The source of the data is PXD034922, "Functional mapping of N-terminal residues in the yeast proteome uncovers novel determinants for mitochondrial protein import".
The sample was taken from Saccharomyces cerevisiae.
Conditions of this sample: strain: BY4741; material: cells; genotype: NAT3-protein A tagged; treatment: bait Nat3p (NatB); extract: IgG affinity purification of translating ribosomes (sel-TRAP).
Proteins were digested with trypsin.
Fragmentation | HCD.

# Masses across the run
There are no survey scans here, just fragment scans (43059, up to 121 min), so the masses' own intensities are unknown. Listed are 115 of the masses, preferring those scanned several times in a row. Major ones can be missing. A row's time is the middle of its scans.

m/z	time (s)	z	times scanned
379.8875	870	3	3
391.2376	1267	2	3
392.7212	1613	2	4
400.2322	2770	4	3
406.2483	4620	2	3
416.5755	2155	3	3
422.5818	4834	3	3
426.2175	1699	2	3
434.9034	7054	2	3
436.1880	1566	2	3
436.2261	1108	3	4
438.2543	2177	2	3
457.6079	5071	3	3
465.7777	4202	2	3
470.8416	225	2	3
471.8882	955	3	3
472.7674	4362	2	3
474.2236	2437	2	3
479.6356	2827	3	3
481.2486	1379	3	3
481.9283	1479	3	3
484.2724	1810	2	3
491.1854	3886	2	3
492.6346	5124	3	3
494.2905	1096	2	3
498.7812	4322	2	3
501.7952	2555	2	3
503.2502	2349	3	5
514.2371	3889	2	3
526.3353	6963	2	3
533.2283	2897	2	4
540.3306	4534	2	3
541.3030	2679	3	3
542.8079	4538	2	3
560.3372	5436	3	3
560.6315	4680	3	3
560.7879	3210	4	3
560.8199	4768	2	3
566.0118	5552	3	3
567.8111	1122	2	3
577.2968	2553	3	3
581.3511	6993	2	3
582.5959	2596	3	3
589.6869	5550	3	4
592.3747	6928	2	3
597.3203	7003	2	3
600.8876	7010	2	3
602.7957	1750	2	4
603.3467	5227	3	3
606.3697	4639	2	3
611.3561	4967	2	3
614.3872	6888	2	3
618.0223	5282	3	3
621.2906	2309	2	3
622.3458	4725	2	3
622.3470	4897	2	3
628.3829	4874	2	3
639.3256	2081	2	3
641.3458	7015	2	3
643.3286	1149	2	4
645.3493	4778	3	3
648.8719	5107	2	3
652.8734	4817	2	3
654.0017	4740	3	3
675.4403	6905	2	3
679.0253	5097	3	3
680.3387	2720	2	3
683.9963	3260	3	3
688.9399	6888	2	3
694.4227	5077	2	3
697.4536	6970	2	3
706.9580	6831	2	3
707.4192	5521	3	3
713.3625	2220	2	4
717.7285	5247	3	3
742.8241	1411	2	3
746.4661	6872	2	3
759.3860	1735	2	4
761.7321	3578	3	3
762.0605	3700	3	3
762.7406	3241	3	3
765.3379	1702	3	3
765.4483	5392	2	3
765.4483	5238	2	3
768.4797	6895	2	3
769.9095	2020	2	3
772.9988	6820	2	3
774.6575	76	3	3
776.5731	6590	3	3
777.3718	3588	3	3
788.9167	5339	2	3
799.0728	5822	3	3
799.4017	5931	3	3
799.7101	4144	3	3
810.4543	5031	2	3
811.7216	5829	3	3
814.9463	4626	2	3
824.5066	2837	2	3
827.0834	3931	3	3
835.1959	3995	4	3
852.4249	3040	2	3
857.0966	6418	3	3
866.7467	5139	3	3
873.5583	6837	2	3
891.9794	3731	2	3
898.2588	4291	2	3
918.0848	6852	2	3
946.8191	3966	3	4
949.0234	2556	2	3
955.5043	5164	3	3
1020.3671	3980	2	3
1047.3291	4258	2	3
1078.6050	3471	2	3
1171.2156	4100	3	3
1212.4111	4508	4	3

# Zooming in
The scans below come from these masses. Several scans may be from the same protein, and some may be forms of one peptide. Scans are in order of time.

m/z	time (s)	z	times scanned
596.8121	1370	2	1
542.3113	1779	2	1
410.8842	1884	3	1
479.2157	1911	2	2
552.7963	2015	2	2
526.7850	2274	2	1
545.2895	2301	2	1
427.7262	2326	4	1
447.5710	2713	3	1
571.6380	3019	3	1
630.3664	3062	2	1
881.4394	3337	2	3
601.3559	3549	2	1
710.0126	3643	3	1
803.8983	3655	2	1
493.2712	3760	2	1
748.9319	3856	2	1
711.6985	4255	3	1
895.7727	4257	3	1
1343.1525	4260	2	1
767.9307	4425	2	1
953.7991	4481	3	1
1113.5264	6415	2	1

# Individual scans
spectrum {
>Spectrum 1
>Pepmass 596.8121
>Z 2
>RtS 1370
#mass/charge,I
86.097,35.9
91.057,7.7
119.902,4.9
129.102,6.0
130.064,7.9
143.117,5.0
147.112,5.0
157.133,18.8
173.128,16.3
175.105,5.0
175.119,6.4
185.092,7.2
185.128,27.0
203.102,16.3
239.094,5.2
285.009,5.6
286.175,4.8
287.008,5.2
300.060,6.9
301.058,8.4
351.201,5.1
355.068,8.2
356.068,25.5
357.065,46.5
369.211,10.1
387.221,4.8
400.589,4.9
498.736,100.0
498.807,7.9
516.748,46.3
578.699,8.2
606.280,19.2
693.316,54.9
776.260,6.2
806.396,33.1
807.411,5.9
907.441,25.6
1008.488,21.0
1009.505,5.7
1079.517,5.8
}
Assignment: LATTLSTSENR
Confidence: 0.99
Source protein: Trafficking protein particle complex II-specific subunit 120 (TRS120, Q04183)
Peak identities: immonium L/I at 86.097; a2 at 157.133; internal TT-CO at 175.105; y1 at 175.119; internal TT-H2O at 185.092; b2 at 185.128; internal TT at 203.102; b3 at 286.175; b4-H2O at 369.211; b4 at 387.221; y5 at 606.280; y6 at 693.316; y7 at 806.396; y8 at 907.441; y9 at 1008.488; y10 at 1079.517

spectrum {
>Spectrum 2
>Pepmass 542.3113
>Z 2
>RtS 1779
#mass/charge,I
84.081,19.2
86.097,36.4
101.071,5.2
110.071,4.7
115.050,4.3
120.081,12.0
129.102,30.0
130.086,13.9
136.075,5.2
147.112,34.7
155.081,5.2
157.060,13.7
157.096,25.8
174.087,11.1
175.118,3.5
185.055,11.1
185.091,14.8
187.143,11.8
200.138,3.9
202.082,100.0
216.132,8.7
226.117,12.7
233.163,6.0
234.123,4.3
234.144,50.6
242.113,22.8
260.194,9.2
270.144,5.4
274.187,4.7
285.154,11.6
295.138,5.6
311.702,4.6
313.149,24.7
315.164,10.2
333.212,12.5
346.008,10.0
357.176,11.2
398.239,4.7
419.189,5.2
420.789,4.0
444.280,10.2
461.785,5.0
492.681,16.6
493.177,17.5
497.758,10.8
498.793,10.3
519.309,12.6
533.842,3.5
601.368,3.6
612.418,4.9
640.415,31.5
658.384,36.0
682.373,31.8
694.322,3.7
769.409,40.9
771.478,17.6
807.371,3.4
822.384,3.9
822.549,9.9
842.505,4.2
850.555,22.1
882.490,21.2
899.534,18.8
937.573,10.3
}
Assignment: SPGAIGGNAVLK
Confidence: 0.99
Source protein: Trafficking protein particle complex II-specific subunit 120 (TRS120, Q04183)
Peak identities: immonium K-NH3 at 84.081; immonium L/I at 86.097; y1-H2O at 129.102; y1-NH3 at 130.086; y1 at 147.112; a2 at 157.096; b2 at 185.091; internal PGA at 226.117; b3 at 242.113; y2 at 260.194; a4 at 285.154; b4-H2O at 295.138; b4 at 313.149; internal NAVL at 398.239; y11²⁺ at 498.793; y6 at 601.368; y7 at 658.384; y8 at 771.478; y9 at 842.505; y10-NH3 at 882.490; y10 at 899.534
Looks chimeric with: SNLSYSVVSK/2 at m/z 542.29, with b2 at 202.082; y2 at 234.144; b3 at 315.164; y3 at 333.212; y5 at 519.309; y6 at 682.373; y7 at 769.409

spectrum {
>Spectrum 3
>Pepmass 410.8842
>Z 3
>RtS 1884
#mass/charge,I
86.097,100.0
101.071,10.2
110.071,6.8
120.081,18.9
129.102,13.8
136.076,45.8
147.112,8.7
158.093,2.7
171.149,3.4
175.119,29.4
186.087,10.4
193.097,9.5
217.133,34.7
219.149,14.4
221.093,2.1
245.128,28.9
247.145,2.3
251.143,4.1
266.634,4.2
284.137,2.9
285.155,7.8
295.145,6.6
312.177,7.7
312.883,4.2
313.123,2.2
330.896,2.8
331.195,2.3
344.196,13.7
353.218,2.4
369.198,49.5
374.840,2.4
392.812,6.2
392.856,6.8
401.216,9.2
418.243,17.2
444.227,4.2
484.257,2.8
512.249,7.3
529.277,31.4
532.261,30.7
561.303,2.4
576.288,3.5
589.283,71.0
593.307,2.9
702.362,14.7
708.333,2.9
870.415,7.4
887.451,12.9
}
Assignment: PFVGQLGYGHR
Confidence: 0.99
Source protein: Protein SOF1 (SOF1, P33750)
Peak identities: immonium L/I at 86.097; immonium Q at 101.071; immonium H at 110.071; immonium F at 120.081; immonium Y at 136.076; y1-NH3 at 158.093; y1 at 175.119; internal GQ at 186.087; internal GY-CO at 193.097; a2 at 217.133; internal FV-CO at 219.149; internal GY at 221.093; b2 at 245.128; internal FV at 247.145; y4²⁺ at 266.634; internal VGQ at 285.155; y5²⁺ at 295.145; y2 at 312.177; b3 at 344.196; y3 at 369.198; b4 at 401.216; y8²⁺ at 444.227; b5-NH3 at 512.249; b5 at 529.277; y4 at 532.261; y5 at 589.283; y6 at 702.362; y8-NH3 at 870.415; y8 at 887.451

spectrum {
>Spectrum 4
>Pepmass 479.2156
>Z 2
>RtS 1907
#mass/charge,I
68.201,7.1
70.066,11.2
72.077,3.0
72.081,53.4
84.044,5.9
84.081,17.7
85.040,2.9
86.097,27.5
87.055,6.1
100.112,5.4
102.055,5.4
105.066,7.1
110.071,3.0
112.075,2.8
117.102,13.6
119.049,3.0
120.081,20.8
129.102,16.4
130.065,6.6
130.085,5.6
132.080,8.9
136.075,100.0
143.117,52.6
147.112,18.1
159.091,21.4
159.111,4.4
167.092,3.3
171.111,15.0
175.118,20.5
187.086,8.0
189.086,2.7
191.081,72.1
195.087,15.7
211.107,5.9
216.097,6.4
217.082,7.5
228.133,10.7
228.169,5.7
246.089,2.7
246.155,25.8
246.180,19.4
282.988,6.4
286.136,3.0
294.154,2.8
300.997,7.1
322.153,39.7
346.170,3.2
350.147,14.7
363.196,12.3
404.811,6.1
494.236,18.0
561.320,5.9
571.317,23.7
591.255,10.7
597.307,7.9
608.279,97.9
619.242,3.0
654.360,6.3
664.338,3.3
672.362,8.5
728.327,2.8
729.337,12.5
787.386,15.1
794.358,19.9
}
Assignment: YWNMSTR
Confidence: 0.99
Source protein: Protein SOF1 (SOF1, P33750)
Peak identities: immonium N at 87.055; immonium Y at 136.075; immonium W at 159.091; y1 at 175.118; a2 at 322.153; y3-NH3 at 346.170; b2 at 350.147; y3 at 363.196; y4 at 494.236; y5-NH3 at 591.255; y5 at 608.279; y6 at 794.358

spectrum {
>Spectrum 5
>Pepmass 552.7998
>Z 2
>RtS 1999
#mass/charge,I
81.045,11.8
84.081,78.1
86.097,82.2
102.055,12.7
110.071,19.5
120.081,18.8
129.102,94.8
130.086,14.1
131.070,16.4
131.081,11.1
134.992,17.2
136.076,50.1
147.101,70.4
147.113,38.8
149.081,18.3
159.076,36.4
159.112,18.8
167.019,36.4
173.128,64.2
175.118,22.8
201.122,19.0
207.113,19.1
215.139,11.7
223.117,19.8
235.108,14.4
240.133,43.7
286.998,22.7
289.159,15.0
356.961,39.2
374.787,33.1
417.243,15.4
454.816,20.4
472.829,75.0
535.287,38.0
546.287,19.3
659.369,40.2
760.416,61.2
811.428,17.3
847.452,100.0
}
Assignment: GTVSTLEIER
Confidence: 0.99
Source protein: Protein BIM1 (BIM1, P40013)
Peak identities: immonium L/I at 86.097; immonium E at 102.055; a2 at 131.081; b2 at 159.076; y1 at 175.118; b3-H2O at 240.133; y3 at 417.243; y4 at 546.287; y5 at 659.369; y6 at 760.416; y7 at 847.452

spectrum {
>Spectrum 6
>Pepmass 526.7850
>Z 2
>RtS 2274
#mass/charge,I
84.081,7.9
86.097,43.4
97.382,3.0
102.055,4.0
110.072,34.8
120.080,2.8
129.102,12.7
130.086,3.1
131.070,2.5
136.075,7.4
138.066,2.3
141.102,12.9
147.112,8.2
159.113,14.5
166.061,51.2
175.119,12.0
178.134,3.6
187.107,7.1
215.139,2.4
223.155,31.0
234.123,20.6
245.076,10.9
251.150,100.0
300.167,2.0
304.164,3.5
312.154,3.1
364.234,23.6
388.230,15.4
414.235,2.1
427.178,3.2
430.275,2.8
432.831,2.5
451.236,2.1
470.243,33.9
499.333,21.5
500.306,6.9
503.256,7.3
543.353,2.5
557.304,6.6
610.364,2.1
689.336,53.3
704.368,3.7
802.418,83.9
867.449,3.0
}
Assignment: IHLWDVNR
Confidence: 0.99
Source protein: Protein SOF1 (SOF1, P33750)
Peak identities: immonium L/I at 86.097; immonium H at 110.072; y1 at 175.119; a2 at 223.155; b2 at 251.150; b3 at 364.234; y3 at 388.230; y7²⁺ at 470.243; y4 at 503.256; y5 at 689.336; y6 at 802.418

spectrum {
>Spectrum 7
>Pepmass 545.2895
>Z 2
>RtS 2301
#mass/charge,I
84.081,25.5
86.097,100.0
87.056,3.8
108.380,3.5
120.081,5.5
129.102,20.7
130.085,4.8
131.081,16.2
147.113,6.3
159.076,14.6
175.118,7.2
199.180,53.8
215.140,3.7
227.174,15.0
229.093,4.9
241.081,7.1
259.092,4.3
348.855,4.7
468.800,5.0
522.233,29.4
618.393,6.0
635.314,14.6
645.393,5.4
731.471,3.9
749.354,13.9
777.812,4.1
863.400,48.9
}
Assignment: LLNNLSMER
Confidence: 0.99
Source protein: GLC7-interacting protein 3 (GIP3, Q03016)
Peak identities: immonium L/I at 86.097; immonium N at 87.056; y1 at 175.118; a2 at 199.180; b2 at 227.174; internal NN at 229.093; y4 at 522.233; y5 at 635.314; y6 at 749.354; y7 at 863.400

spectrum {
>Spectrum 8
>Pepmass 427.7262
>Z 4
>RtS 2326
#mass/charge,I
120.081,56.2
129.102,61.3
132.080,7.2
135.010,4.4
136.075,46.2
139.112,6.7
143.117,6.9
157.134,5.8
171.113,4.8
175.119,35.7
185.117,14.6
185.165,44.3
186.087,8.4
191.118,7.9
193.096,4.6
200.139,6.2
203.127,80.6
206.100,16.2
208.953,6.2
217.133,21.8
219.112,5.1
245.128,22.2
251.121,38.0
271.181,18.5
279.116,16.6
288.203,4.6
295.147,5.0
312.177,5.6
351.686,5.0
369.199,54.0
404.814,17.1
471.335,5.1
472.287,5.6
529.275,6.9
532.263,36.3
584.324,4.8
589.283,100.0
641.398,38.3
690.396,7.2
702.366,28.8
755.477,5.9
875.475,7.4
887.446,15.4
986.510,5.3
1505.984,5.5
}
Relative to scan 3, the neutral mass is about 477.24 Da heavier. Recurring here: that scan's y1, y2, y3, y4, y5, y5²⁺, y6 and y8.
Assignment: MFAKPFVGQLGYGHR
Confidence: 0.99
Source protein: Protein SOF1 (SOF1, P33750)
Peak identities: immonium F at 120.081; immonium Y at 136.075; internal LG-CO at 143.117; internal LG at 171.113; y1 at 175.119; internal GQ at 186.087; internal FA-CO at 191.118; internal AK at 200.139; internal PF-CO at 217.133; internal FA at 219.112; internal PF at 245.128; a2 at 251.121; b2 at 279.116; y5²⁺ at 295.147; y2 at 312.177; y6²⁺ at 351.686; y3 at 369.199; internal KPFV at 472.287; internal PFVGQ at 529.275; y4 at 532.263; y5 at 589.283; y6 at 702.366; y8 at 887.446; y9 at 986.510

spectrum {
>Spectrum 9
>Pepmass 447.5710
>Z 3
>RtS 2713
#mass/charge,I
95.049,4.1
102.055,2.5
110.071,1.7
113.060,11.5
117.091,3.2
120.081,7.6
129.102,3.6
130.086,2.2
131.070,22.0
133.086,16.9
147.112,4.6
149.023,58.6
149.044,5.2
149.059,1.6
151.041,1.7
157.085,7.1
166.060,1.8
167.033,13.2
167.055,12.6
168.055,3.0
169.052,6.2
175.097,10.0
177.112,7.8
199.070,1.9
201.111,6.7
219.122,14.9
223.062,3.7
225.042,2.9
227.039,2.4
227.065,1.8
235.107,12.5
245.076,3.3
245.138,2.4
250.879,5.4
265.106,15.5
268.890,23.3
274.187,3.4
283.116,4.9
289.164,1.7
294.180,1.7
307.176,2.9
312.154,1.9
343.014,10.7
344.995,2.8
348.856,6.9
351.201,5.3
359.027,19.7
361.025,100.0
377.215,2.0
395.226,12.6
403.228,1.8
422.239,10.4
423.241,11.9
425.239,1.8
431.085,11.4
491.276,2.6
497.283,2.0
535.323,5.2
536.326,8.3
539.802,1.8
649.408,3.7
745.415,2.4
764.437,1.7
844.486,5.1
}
Assignment: DFPHVQTLEVR
Confidence: 0.90
Source protein: Trafficking protein particle complex II-specific subunit 130 (TRS130, Q03660)
Peak identities: immonium E at 102.055; immonium H at 110.071; immonium F at 120.081; a2 at 235.107; y2 at 274.187; y3 at 403.228; y8²⁺ at 491.276; y9²⁺ at 539.802; y6 at 745.415; y7 at 844.486

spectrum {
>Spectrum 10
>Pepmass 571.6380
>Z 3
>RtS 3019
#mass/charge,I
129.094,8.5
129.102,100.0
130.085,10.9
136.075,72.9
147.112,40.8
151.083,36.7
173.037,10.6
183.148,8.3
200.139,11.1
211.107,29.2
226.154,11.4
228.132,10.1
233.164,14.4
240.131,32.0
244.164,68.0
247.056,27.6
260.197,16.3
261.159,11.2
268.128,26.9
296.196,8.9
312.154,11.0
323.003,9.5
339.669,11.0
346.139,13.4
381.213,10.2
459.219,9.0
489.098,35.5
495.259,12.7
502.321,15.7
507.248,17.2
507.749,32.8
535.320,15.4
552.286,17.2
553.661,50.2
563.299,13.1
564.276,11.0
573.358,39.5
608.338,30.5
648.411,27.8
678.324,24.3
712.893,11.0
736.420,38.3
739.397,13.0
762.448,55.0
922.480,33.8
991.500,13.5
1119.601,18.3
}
Assignment: QAHNLNLGEYALELK
Confidence: 0.99
Source protein: Trafficking protein particle complex II-specific subunit 130 (TRS130, Q03660)
Peak identities: y1-H2O at 129.102; y1-NH3 at 130.085; immonium Y at 136.075; y1 at 147.112; y2 at 260.197; b6²⁺ at 339.669; y4 at 502.321; y5 at 573.358; b6 at 678.324; y6 at 736.420; y8 at 922.480

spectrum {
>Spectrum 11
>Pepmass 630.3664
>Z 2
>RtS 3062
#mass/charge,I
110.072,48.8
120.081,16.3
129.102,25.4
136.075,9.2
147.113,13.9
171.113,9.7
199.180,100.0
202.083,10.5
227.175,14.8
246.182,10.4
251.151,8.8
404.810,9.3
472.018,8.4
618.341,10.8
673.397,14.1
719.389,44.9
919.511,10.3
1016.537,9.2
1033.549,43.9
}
Assignment: ILNSLTSLGDVK
Confidence: 0.99
Source protein: Required for respiratory growth protein 1, mitochondrial (RRG1, Q12167)
Peak identities: y1-H2O at 129.102; y1 at 147.113; internal LG at 171.113; a2 at 199.180; internal NS at 202.083; b2 at 227.175; y2 at 246.182; y6 at 618.341; y7 at 719.389; y9 at 919.511; y10-NH3 at 1016.537; y10 at 1033.549

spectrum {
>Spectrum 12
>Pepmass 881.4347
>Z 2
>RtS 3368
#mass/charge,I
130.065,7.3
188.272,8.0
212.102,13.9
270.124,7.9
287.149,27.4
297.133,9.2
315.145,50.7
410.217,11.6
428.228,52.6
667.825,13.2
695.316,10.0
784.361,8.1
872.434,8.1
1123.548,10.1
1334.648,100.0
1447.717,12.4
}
Assignment: QWLPNLESVSSSTGEK
Confidence: 0.90
Source protein: Trafficking protein particle complex II-specific subunit 130 (TRS130, Q03660)
Peak identities: internal PN at 212.102; a2 at 287.149; b2-H2O at 297.133; b2 at 315.145; b3-H2O at 410.217; b3 at 428.228; y13²⁺ at 667.825; y7 at 695.316; prec-H2O²⁺ at 872.434; y11 at 1123.548; y13 at 1334.648; y14 at 1447.717

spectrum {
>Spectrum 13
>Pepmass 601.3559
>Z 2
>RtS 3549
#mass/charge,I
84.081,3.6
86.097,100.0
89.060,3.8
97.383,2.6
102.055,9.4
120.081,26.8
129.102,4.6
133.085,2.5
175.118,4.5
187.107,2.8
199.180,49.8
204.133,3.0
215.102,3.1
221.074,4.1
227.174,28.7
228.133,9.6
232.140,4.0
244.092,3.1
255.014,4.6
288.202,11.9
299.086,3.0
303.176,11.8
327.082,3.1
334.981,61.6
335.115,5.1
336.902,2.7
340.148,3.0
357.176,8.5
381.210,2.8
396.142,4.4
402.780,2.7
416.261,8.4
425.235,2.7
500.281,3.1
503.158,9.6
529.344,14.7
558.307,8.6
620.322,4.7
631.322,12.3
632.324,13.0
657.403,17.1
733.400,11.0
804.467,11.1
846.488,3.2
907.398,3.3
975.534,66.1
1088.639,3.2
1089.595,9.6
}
Assignment: ILGNFQLLAGR
Confidence: 0.99
Source protein: Trafficking protein particle complex II-specific subunit 120 (TRS120, Q04183)
Peak identities: immonium L/I at 86.097; immonium F at 120.081; y1 at 175.118; a2 at 199.180; b2 at 227.174; y2 at 232.140; y3 at 303.176; b4-NH3 at 381.210; y4 at 416.261; y5 at 529.344; y6 at 657.403; y7 at 804.467; y9 at 975.534

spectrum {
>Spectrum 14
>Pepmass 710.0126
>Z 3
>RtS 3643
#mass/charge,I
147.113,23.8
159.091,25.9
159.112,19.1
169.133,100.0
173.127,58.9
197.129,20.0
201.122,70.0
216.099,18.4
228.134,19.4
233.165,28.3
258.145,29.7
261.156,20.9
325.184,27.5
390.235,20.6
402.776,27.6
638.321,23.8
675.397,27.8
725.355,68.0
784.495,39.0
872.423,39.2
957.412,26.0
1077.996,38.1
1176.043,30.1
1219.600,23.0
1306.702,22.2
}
Assignment: not identified

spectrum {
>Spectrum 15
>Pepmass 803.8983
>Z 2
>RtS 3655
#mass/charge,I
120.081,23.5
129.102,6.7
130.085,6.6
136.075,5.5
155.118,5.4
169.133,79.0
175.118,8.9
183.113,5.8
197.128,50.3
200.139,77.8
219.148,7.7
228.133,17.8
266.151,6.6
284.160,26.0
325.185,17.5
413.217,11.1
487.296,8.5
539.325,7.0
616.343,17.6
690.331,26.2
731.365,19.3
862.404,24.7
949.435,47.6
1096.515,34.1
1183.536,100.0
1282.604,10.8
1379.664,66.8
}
Assignment: NLPVSFSMDEIQAR
Confidence: 0.99
Source protein: Trafficking protein particle complex II-specific subunit 130 (TRS130, Q03660)
Peak identities: immonium F at 120.081; internal PV-CO at 169.133; y1 at 175.118; internal PV at 197.128; a2 at 200.139; b2 at 228.133; internal PVS-H2O at 266.151; internal PVS at 284.160; b3 at 325.185; y4 at 487.296; y5 at 616.343; y12²⁺ at 690.331; y6 at 731.365; y7 at 862.404; y8 at 949.435; y10 at 1183.536; y11 at 1282.604; y12 at 1379.664

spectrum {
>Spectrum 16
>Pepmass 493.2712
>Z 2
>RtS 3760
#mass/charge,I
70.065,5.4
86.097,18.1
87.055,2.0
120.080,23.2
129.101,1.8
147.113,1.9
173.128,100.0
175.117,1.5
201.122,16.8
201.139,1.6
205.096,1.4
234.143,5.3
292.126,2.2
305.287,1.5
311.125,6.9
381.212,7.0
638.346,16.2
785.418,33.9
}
Assignment: SIFGSLFSK
Confidence: 0.99
Source protein: GLC7-interacting protein 3 (GIP3, Q03016)
Peak identities: immonium L/I at 86.097; immonium F at 120.080; y1-H2O at 129.101; y1 at 147.113; a2 at 173.128; b2 at 201.122; internal FG at 205.096; y2 at 234.143; internal FGS at 292.126; y3 at 381.212; y6 at 638.346; y7 at 785.418

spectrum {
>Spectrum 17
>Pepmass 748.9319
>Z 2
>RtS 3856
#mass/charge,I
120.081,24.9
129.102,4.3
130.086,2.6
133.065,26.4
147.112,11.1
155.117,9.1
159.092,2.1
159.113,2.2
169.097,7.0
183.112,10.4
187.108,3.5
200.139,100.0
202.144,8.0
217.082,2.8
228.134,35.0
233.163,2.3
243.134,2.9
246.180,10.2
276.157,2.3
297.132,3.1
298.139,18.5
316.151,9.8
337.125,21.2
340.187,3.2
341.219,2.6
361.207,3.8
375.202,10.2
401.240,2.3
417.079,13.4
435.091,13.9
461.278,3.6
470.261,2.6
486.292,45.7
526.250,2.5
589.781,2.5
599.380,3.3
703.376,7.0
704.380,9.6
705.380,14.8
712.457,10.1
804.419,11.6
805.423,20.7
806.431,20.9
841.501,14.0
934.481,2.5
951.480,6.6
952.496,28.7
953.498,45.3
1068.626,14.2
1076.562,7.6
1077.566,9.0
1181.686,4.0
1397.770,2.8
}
Assignment: VSEINLEIIPIEK
Confidence: 0.99
Source protein: Trafficking protein particle complex II-specific subunit 120 (TRS120, Q04183)
Peak identities: y1-H2O at 129.102; y1-NH3 at 130.086; y1 at 147.112; a2 at 159.113; b2-H2O at 169.097; b2 at 187.108; y2 at 276.157; b3-H2O at 298.139; b3 at 316.151; internal PIE at 340.187; internal INL at 341.219; internal EINL at 470.261; y4 at 486.292; b5-NH3 at 526.250; y5 at 599.380; y6 at 712.457; y7 at 841.501; y9 at 1068.626; y12 at 1397.770

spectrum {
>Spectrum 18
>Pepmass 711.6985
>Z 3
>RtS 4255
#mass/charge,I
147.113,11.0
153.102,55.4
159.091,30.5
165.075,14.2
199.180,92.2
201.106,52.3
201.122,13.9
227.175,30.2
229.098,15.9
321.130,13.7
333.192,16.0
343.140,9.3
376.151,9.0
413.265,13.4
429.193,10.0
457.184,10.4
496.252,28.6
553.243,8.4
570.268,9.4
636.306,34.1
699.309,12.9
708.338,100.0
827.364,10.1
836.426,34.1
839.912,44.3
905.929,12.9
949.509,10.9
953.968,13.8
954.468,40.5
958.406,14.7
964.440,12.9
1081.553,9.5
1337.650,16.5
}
Assignment: IIPMNNIEQMLKPDYWK
Confidence: 0.99
Source protein: Trafficking protein particle complex II-specific subunit 120 (TRS120, Q04183)
Peak identities: y1 at 147.113; immonium W at 159.091; a2 at 199.180; internal PM-CO at 201.106; b2 at 227.175; internal PM at 229.098; y2 at 333.192; internal PMN at 343.140; internal PDY at 376.151; internal PMNN at 457.184; y3 at 496.252; internal PMNNI at 570.268; y15³⁺ at 636.306; internal PMNNIE at 699.309; y5 at 708.338; y6 at 836.426; y13²⁺ at 839.912; y7 at 949.509; y15²⁺ at 953.968; y10 at 1337.650

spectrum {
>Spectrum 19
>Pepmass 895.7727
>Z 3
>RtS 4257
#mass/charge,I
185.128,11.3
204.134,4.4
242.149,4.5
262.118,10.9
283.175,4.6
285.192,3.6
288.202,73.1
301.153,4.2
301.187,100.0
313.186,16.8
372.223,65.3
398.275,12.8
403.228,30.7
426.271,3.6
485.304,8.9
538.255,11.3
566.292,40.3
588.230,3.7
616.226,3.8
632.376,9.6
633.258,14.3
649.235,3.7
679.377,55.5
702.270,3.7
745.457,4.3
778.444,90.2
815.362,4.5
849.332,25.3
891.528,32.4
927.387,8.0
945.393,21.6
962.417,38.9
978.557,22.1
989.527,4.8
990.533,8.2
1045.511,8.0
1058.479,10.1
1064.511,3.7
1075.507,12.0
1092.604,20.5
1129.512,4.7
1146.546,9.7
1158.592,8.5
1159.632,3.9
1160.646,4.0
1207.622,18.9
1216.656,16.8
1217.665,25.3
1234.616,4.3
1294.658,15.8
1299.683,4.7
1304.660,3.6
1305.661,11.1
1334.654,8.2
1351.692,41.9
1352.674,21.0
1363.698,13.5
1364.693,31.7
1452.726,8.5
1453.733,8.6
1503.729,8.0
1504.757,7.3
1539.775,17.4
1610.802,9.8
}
Assignment: FNQNETDILASTGSDNSIVLYDLR
Confidence: 0.99
Source protein: Protein SOF1 (SOF1, P33750)
Peak identities: internal LA at 185.128; b2 at 262.118; y2 at 288.202; y3 at 403.228; y4 at 566.292; b5-NH3 at 616.226; b5 at 633.258; y5 at 679.377; y6 at 778.444; b7 at 849.332; y7 at 891.528; b8-NH3 at 945.393; b8 at 962.417; y8 at 978.557; b9-NH3 at 1058.479; b9 at 1075.507; y9 at 1092.604; b10-NH3 at 1129.512; b10 at 1146.546; y10 at 1207.622; y11 at 1294.658; y12-NH3 at 1334.654; y12 at 1351.692; y13 at 1452.726; y13 iso1 at 1453.733; y14 at 1539.775; y15 at 1610.802

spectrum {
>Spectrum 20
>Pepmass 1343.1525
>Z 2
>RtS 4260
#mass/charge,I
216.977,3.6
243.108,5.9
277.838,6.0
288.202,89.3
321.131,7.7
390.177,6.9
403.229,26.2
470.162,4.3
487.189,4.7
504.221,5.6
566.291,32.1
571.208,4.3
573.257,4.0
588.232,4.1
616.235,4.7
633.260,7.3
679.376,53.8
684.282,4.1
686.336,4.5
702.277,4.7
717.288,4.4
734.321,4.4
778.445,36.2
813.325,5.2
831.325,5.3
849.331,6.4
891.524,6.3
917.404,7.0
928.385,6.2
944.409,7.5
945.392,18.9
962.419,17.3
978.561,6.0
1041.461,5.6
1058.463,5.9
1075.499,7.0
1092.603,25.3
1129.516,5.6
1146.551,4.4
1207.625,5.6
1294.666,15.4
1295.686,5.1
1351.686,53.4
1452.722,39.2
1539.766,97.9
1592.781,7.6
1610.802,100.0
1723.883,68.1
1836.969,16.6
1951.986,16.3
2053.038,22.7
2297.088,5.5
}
The same neutral mass as scan 19, in a different charge state and at about the same time. The peaks in common include that scan's y8, y9, y10, y11, y12, y13, y14 and y15.
Assignment: FNQNETDILASTGSDNSIVLYDLR
Confidence: 0.99
Source protein: Protein SOF1 (SOF1, P33750)
Peak identities: internal NQ at 243.108; y2 at 288.202; b3 at 390.177; y3 at 403.229; b4-NH3 at 487.189; b4 at 504.221; y4 at 566.291; b5-NH3 at 616.235; b5 at 633.260; y5 at 679.376; b6-NH3 at 717.288; y6 at 778.445; b7-H2O at 831.325; b7 at 849.331; y7 at 891.524; b8-H2O at 944.409; b8-NH3 at 945.392; b8 at 962.419; y8 at 978.561; b9-NH3 at 1058.463; b9 at 1075.499; y9 at 1092.603; b10-NH3 at 1129.516; b10 at 1146.551; y10 at 1207.625; y11 at 1294.666; y12 at 1351.686; y13 at 1452.722; y14 at 1539.766; y15-H2O at 1592.781; y15 at 1610.802; y16 at 1723.883; y17 at 1836.969; y18 at 1951.986; y19 at 2053.038

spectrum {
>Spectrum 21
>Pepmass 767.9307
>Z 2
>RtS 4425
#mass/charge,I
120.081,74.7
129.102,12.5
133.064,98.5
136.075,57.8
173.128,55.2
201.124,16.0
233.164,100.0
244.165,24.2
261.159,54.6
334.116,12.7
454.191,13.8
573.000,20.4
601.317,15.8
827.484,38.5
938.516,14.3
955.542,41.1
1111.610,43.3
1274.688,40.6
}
Assignment: LFYGVQLLLDEPK
Confidence: 0.90
Source protein: Trafficking protein particle complex II-specific subunit 120 (TRS120, Q04183)
Peak identities: immonium F at 120.081; y1-H2O at 129.102; immonium Y at 136.075; a2 at 233.164; y2 at 244.165; b2 at 261.159; y5 at 601.317; y7 at 827.484; y8-NH3 at 938.516; y8 at 955.542; y11 at 1274.688

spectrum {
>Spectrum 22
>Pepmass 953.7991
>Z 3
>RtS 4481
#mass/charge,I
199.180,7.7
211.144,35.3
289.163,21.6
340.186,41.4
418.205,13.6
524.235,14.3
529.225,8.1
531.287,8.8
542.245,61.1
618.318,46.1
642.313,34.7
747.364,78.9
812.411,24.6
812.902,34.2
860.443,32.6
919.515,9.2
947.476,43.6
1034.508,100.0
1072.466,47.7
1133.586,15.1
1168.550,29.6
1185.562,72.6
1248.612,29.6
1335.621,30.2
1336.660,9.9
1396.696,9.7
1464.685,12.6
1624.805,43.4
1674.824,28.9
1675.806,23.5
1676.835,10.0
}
Assignment: ILDSDPTSNEIPLESDVSSLESLENR
Confidence: 0.99
Source protein: Trafficking protein particle complex II-specific subunit 120 (TRS120, Q04183)
Peak identities: a2 at 199.180; internal IP at 211.144; y2 at 289.163; internal EIP at 340.186; y3 at 418.205; internal PTSNE at 529.225; y4 at 531.287; internal PLESD at 542.245; y5 at 618.318; internal PTSNEI at 642.313; y6 at 747.364; y7 at 860.443; y8 at 947.476; y9 at 1034.508; b10 at 1072.466; y10 at 1133.586; b11-NH3 at 1168.550; b11 at 1185.562; y11 at 1248.612; y12 at 1335.621; y13 at 1464.685; y15 at 1674.824

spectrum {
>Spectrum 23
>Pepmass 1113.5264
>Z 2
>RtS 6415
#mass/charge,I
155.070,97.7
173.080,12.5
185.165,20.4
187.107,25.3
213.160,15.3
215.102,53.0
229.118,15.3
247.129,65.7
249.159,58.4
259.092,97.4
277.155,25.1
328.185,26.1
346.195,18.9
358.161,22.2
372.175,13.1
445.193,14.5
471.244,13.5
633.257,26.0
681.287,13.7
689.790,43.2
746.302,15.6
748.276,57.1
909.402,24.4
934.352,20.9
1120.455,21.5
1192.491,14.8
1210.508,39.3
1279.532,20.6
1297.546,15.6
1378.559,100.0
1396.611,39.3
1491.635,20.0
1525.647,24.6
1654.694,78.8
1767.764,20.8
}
Assignment: YLPDGSFEDWSVEELIVDL
Confidence: 0.99
Source protein: DNA-directed RNA polymerases I, II, and III subunit RPABC2 (RPO26, P20435)
Peak identities: internal IV-CO at 185.165; internal SV at 187.107; internal IV at 213.160; internal VD at 215.102; y2-H2O at 229.118; y2 at 247.129; a2 at 249.159; internal EE at 259.092; b2 at 277.155; y3-H2O at 328.185; y3 at 346.195; internal VEE at 358.161; internal EEL at 372.175; internal SVEE at 445.193; internal VEEL at 471.244; internal PDGSFE at 633.257; b8 at 909.402; b10-H2O at 1192.491; b10 at 1210.508; b11-H2O at 1279.532; b11 at 1297.546; b12 at 1396.611; b13 at 1525.647; b14 at 1654.694; b15 at 1767.764

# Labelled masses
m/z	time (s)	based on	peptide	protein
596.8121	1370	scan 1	LATTLSTSENR	TRS120
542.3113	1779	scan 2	SPGAIGGNAVLK	TRS120
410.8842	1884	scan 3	PFVGQLGYGHR	SOF1
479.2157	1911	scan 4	YWNMSTR	SOF1
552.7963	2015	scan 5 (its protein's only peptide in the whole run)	GTVSTLEIER	BIM1 (rests on one peptide)
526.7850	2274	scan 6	IHLWDVNR	SOF1
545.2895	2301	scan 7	LLNNLSMER	GIP3
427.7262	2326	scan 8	MFAKPFVGQLGYGHR	SOF1
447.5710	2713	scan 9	DFPHVQTLEVR	TRS130
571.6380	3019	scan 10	QAHNLNLGEYALELK	TRS130
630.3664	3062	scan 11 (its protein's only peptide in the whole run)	ILNSLTSLGDVK	RRG1 (rests on one peptide)
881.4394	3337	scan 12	QWLPNLESVSSSTGEK	TRS130
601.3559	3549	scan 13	ILGNFQLLAGR	TRS120
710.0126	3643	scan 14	unlabelled	-
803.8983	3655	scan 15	NLPVSFSMDEIQAR	TRS130
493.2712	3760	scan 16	SIFGSLFSK	GIP3
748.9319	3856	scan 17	VSEINLEIIPIEK	TRS120
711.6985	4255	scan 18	IIPMNNIEQMLKPDYWK	TRS120
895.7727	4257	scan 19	FNQNETDILASTGSDNSIVLYDLR	SOF1
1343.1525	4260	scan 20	FNQNETDILASTGSDNSIVLYDLR	SOF1
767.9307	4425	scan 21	LFYGVQLLLDEPK	TRS120
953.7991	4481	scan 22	ILDSDPTSNEIPLESDVSSLESLENR	TRS120
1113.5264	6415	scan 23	YLPDGSFEDWSVEELIVDL	RPO26

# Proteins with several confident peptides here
- Scans 1, 2, 13, 17, 18, 21 and 22: 7 peptides of Trafficking protein particle complex II-specific subunit 120 (TRS120, Q04183). These scans cover residues 186-197, 256-266, 278-288, 662-687, 891-907, 1169-1181 and 1246-1258 of its 1289 residues.
- Scans 3, 4, 6, 8, 19 and 20: 5 peptides of Protein SOF1 (SOF1, P33750). These scans cover residues 53-67, 94-100, 201-208 and 227-250 of its 489 residues.
- Scans 7 and 16: 2 peptides of GLC7-interacting protein 3 (GIP3, Q03016). These scans cover residues 198-206 and 1264-1272 of its 1276 residues.
- Scans 9, 10, 12 and 15: 4 peptides of Trafficking protein particle complex II-specific subunit 130 (TRS130, Q03660). These scans cover residues 97-112, 145-155, 663-677 and 702-715 of its 1102 residues.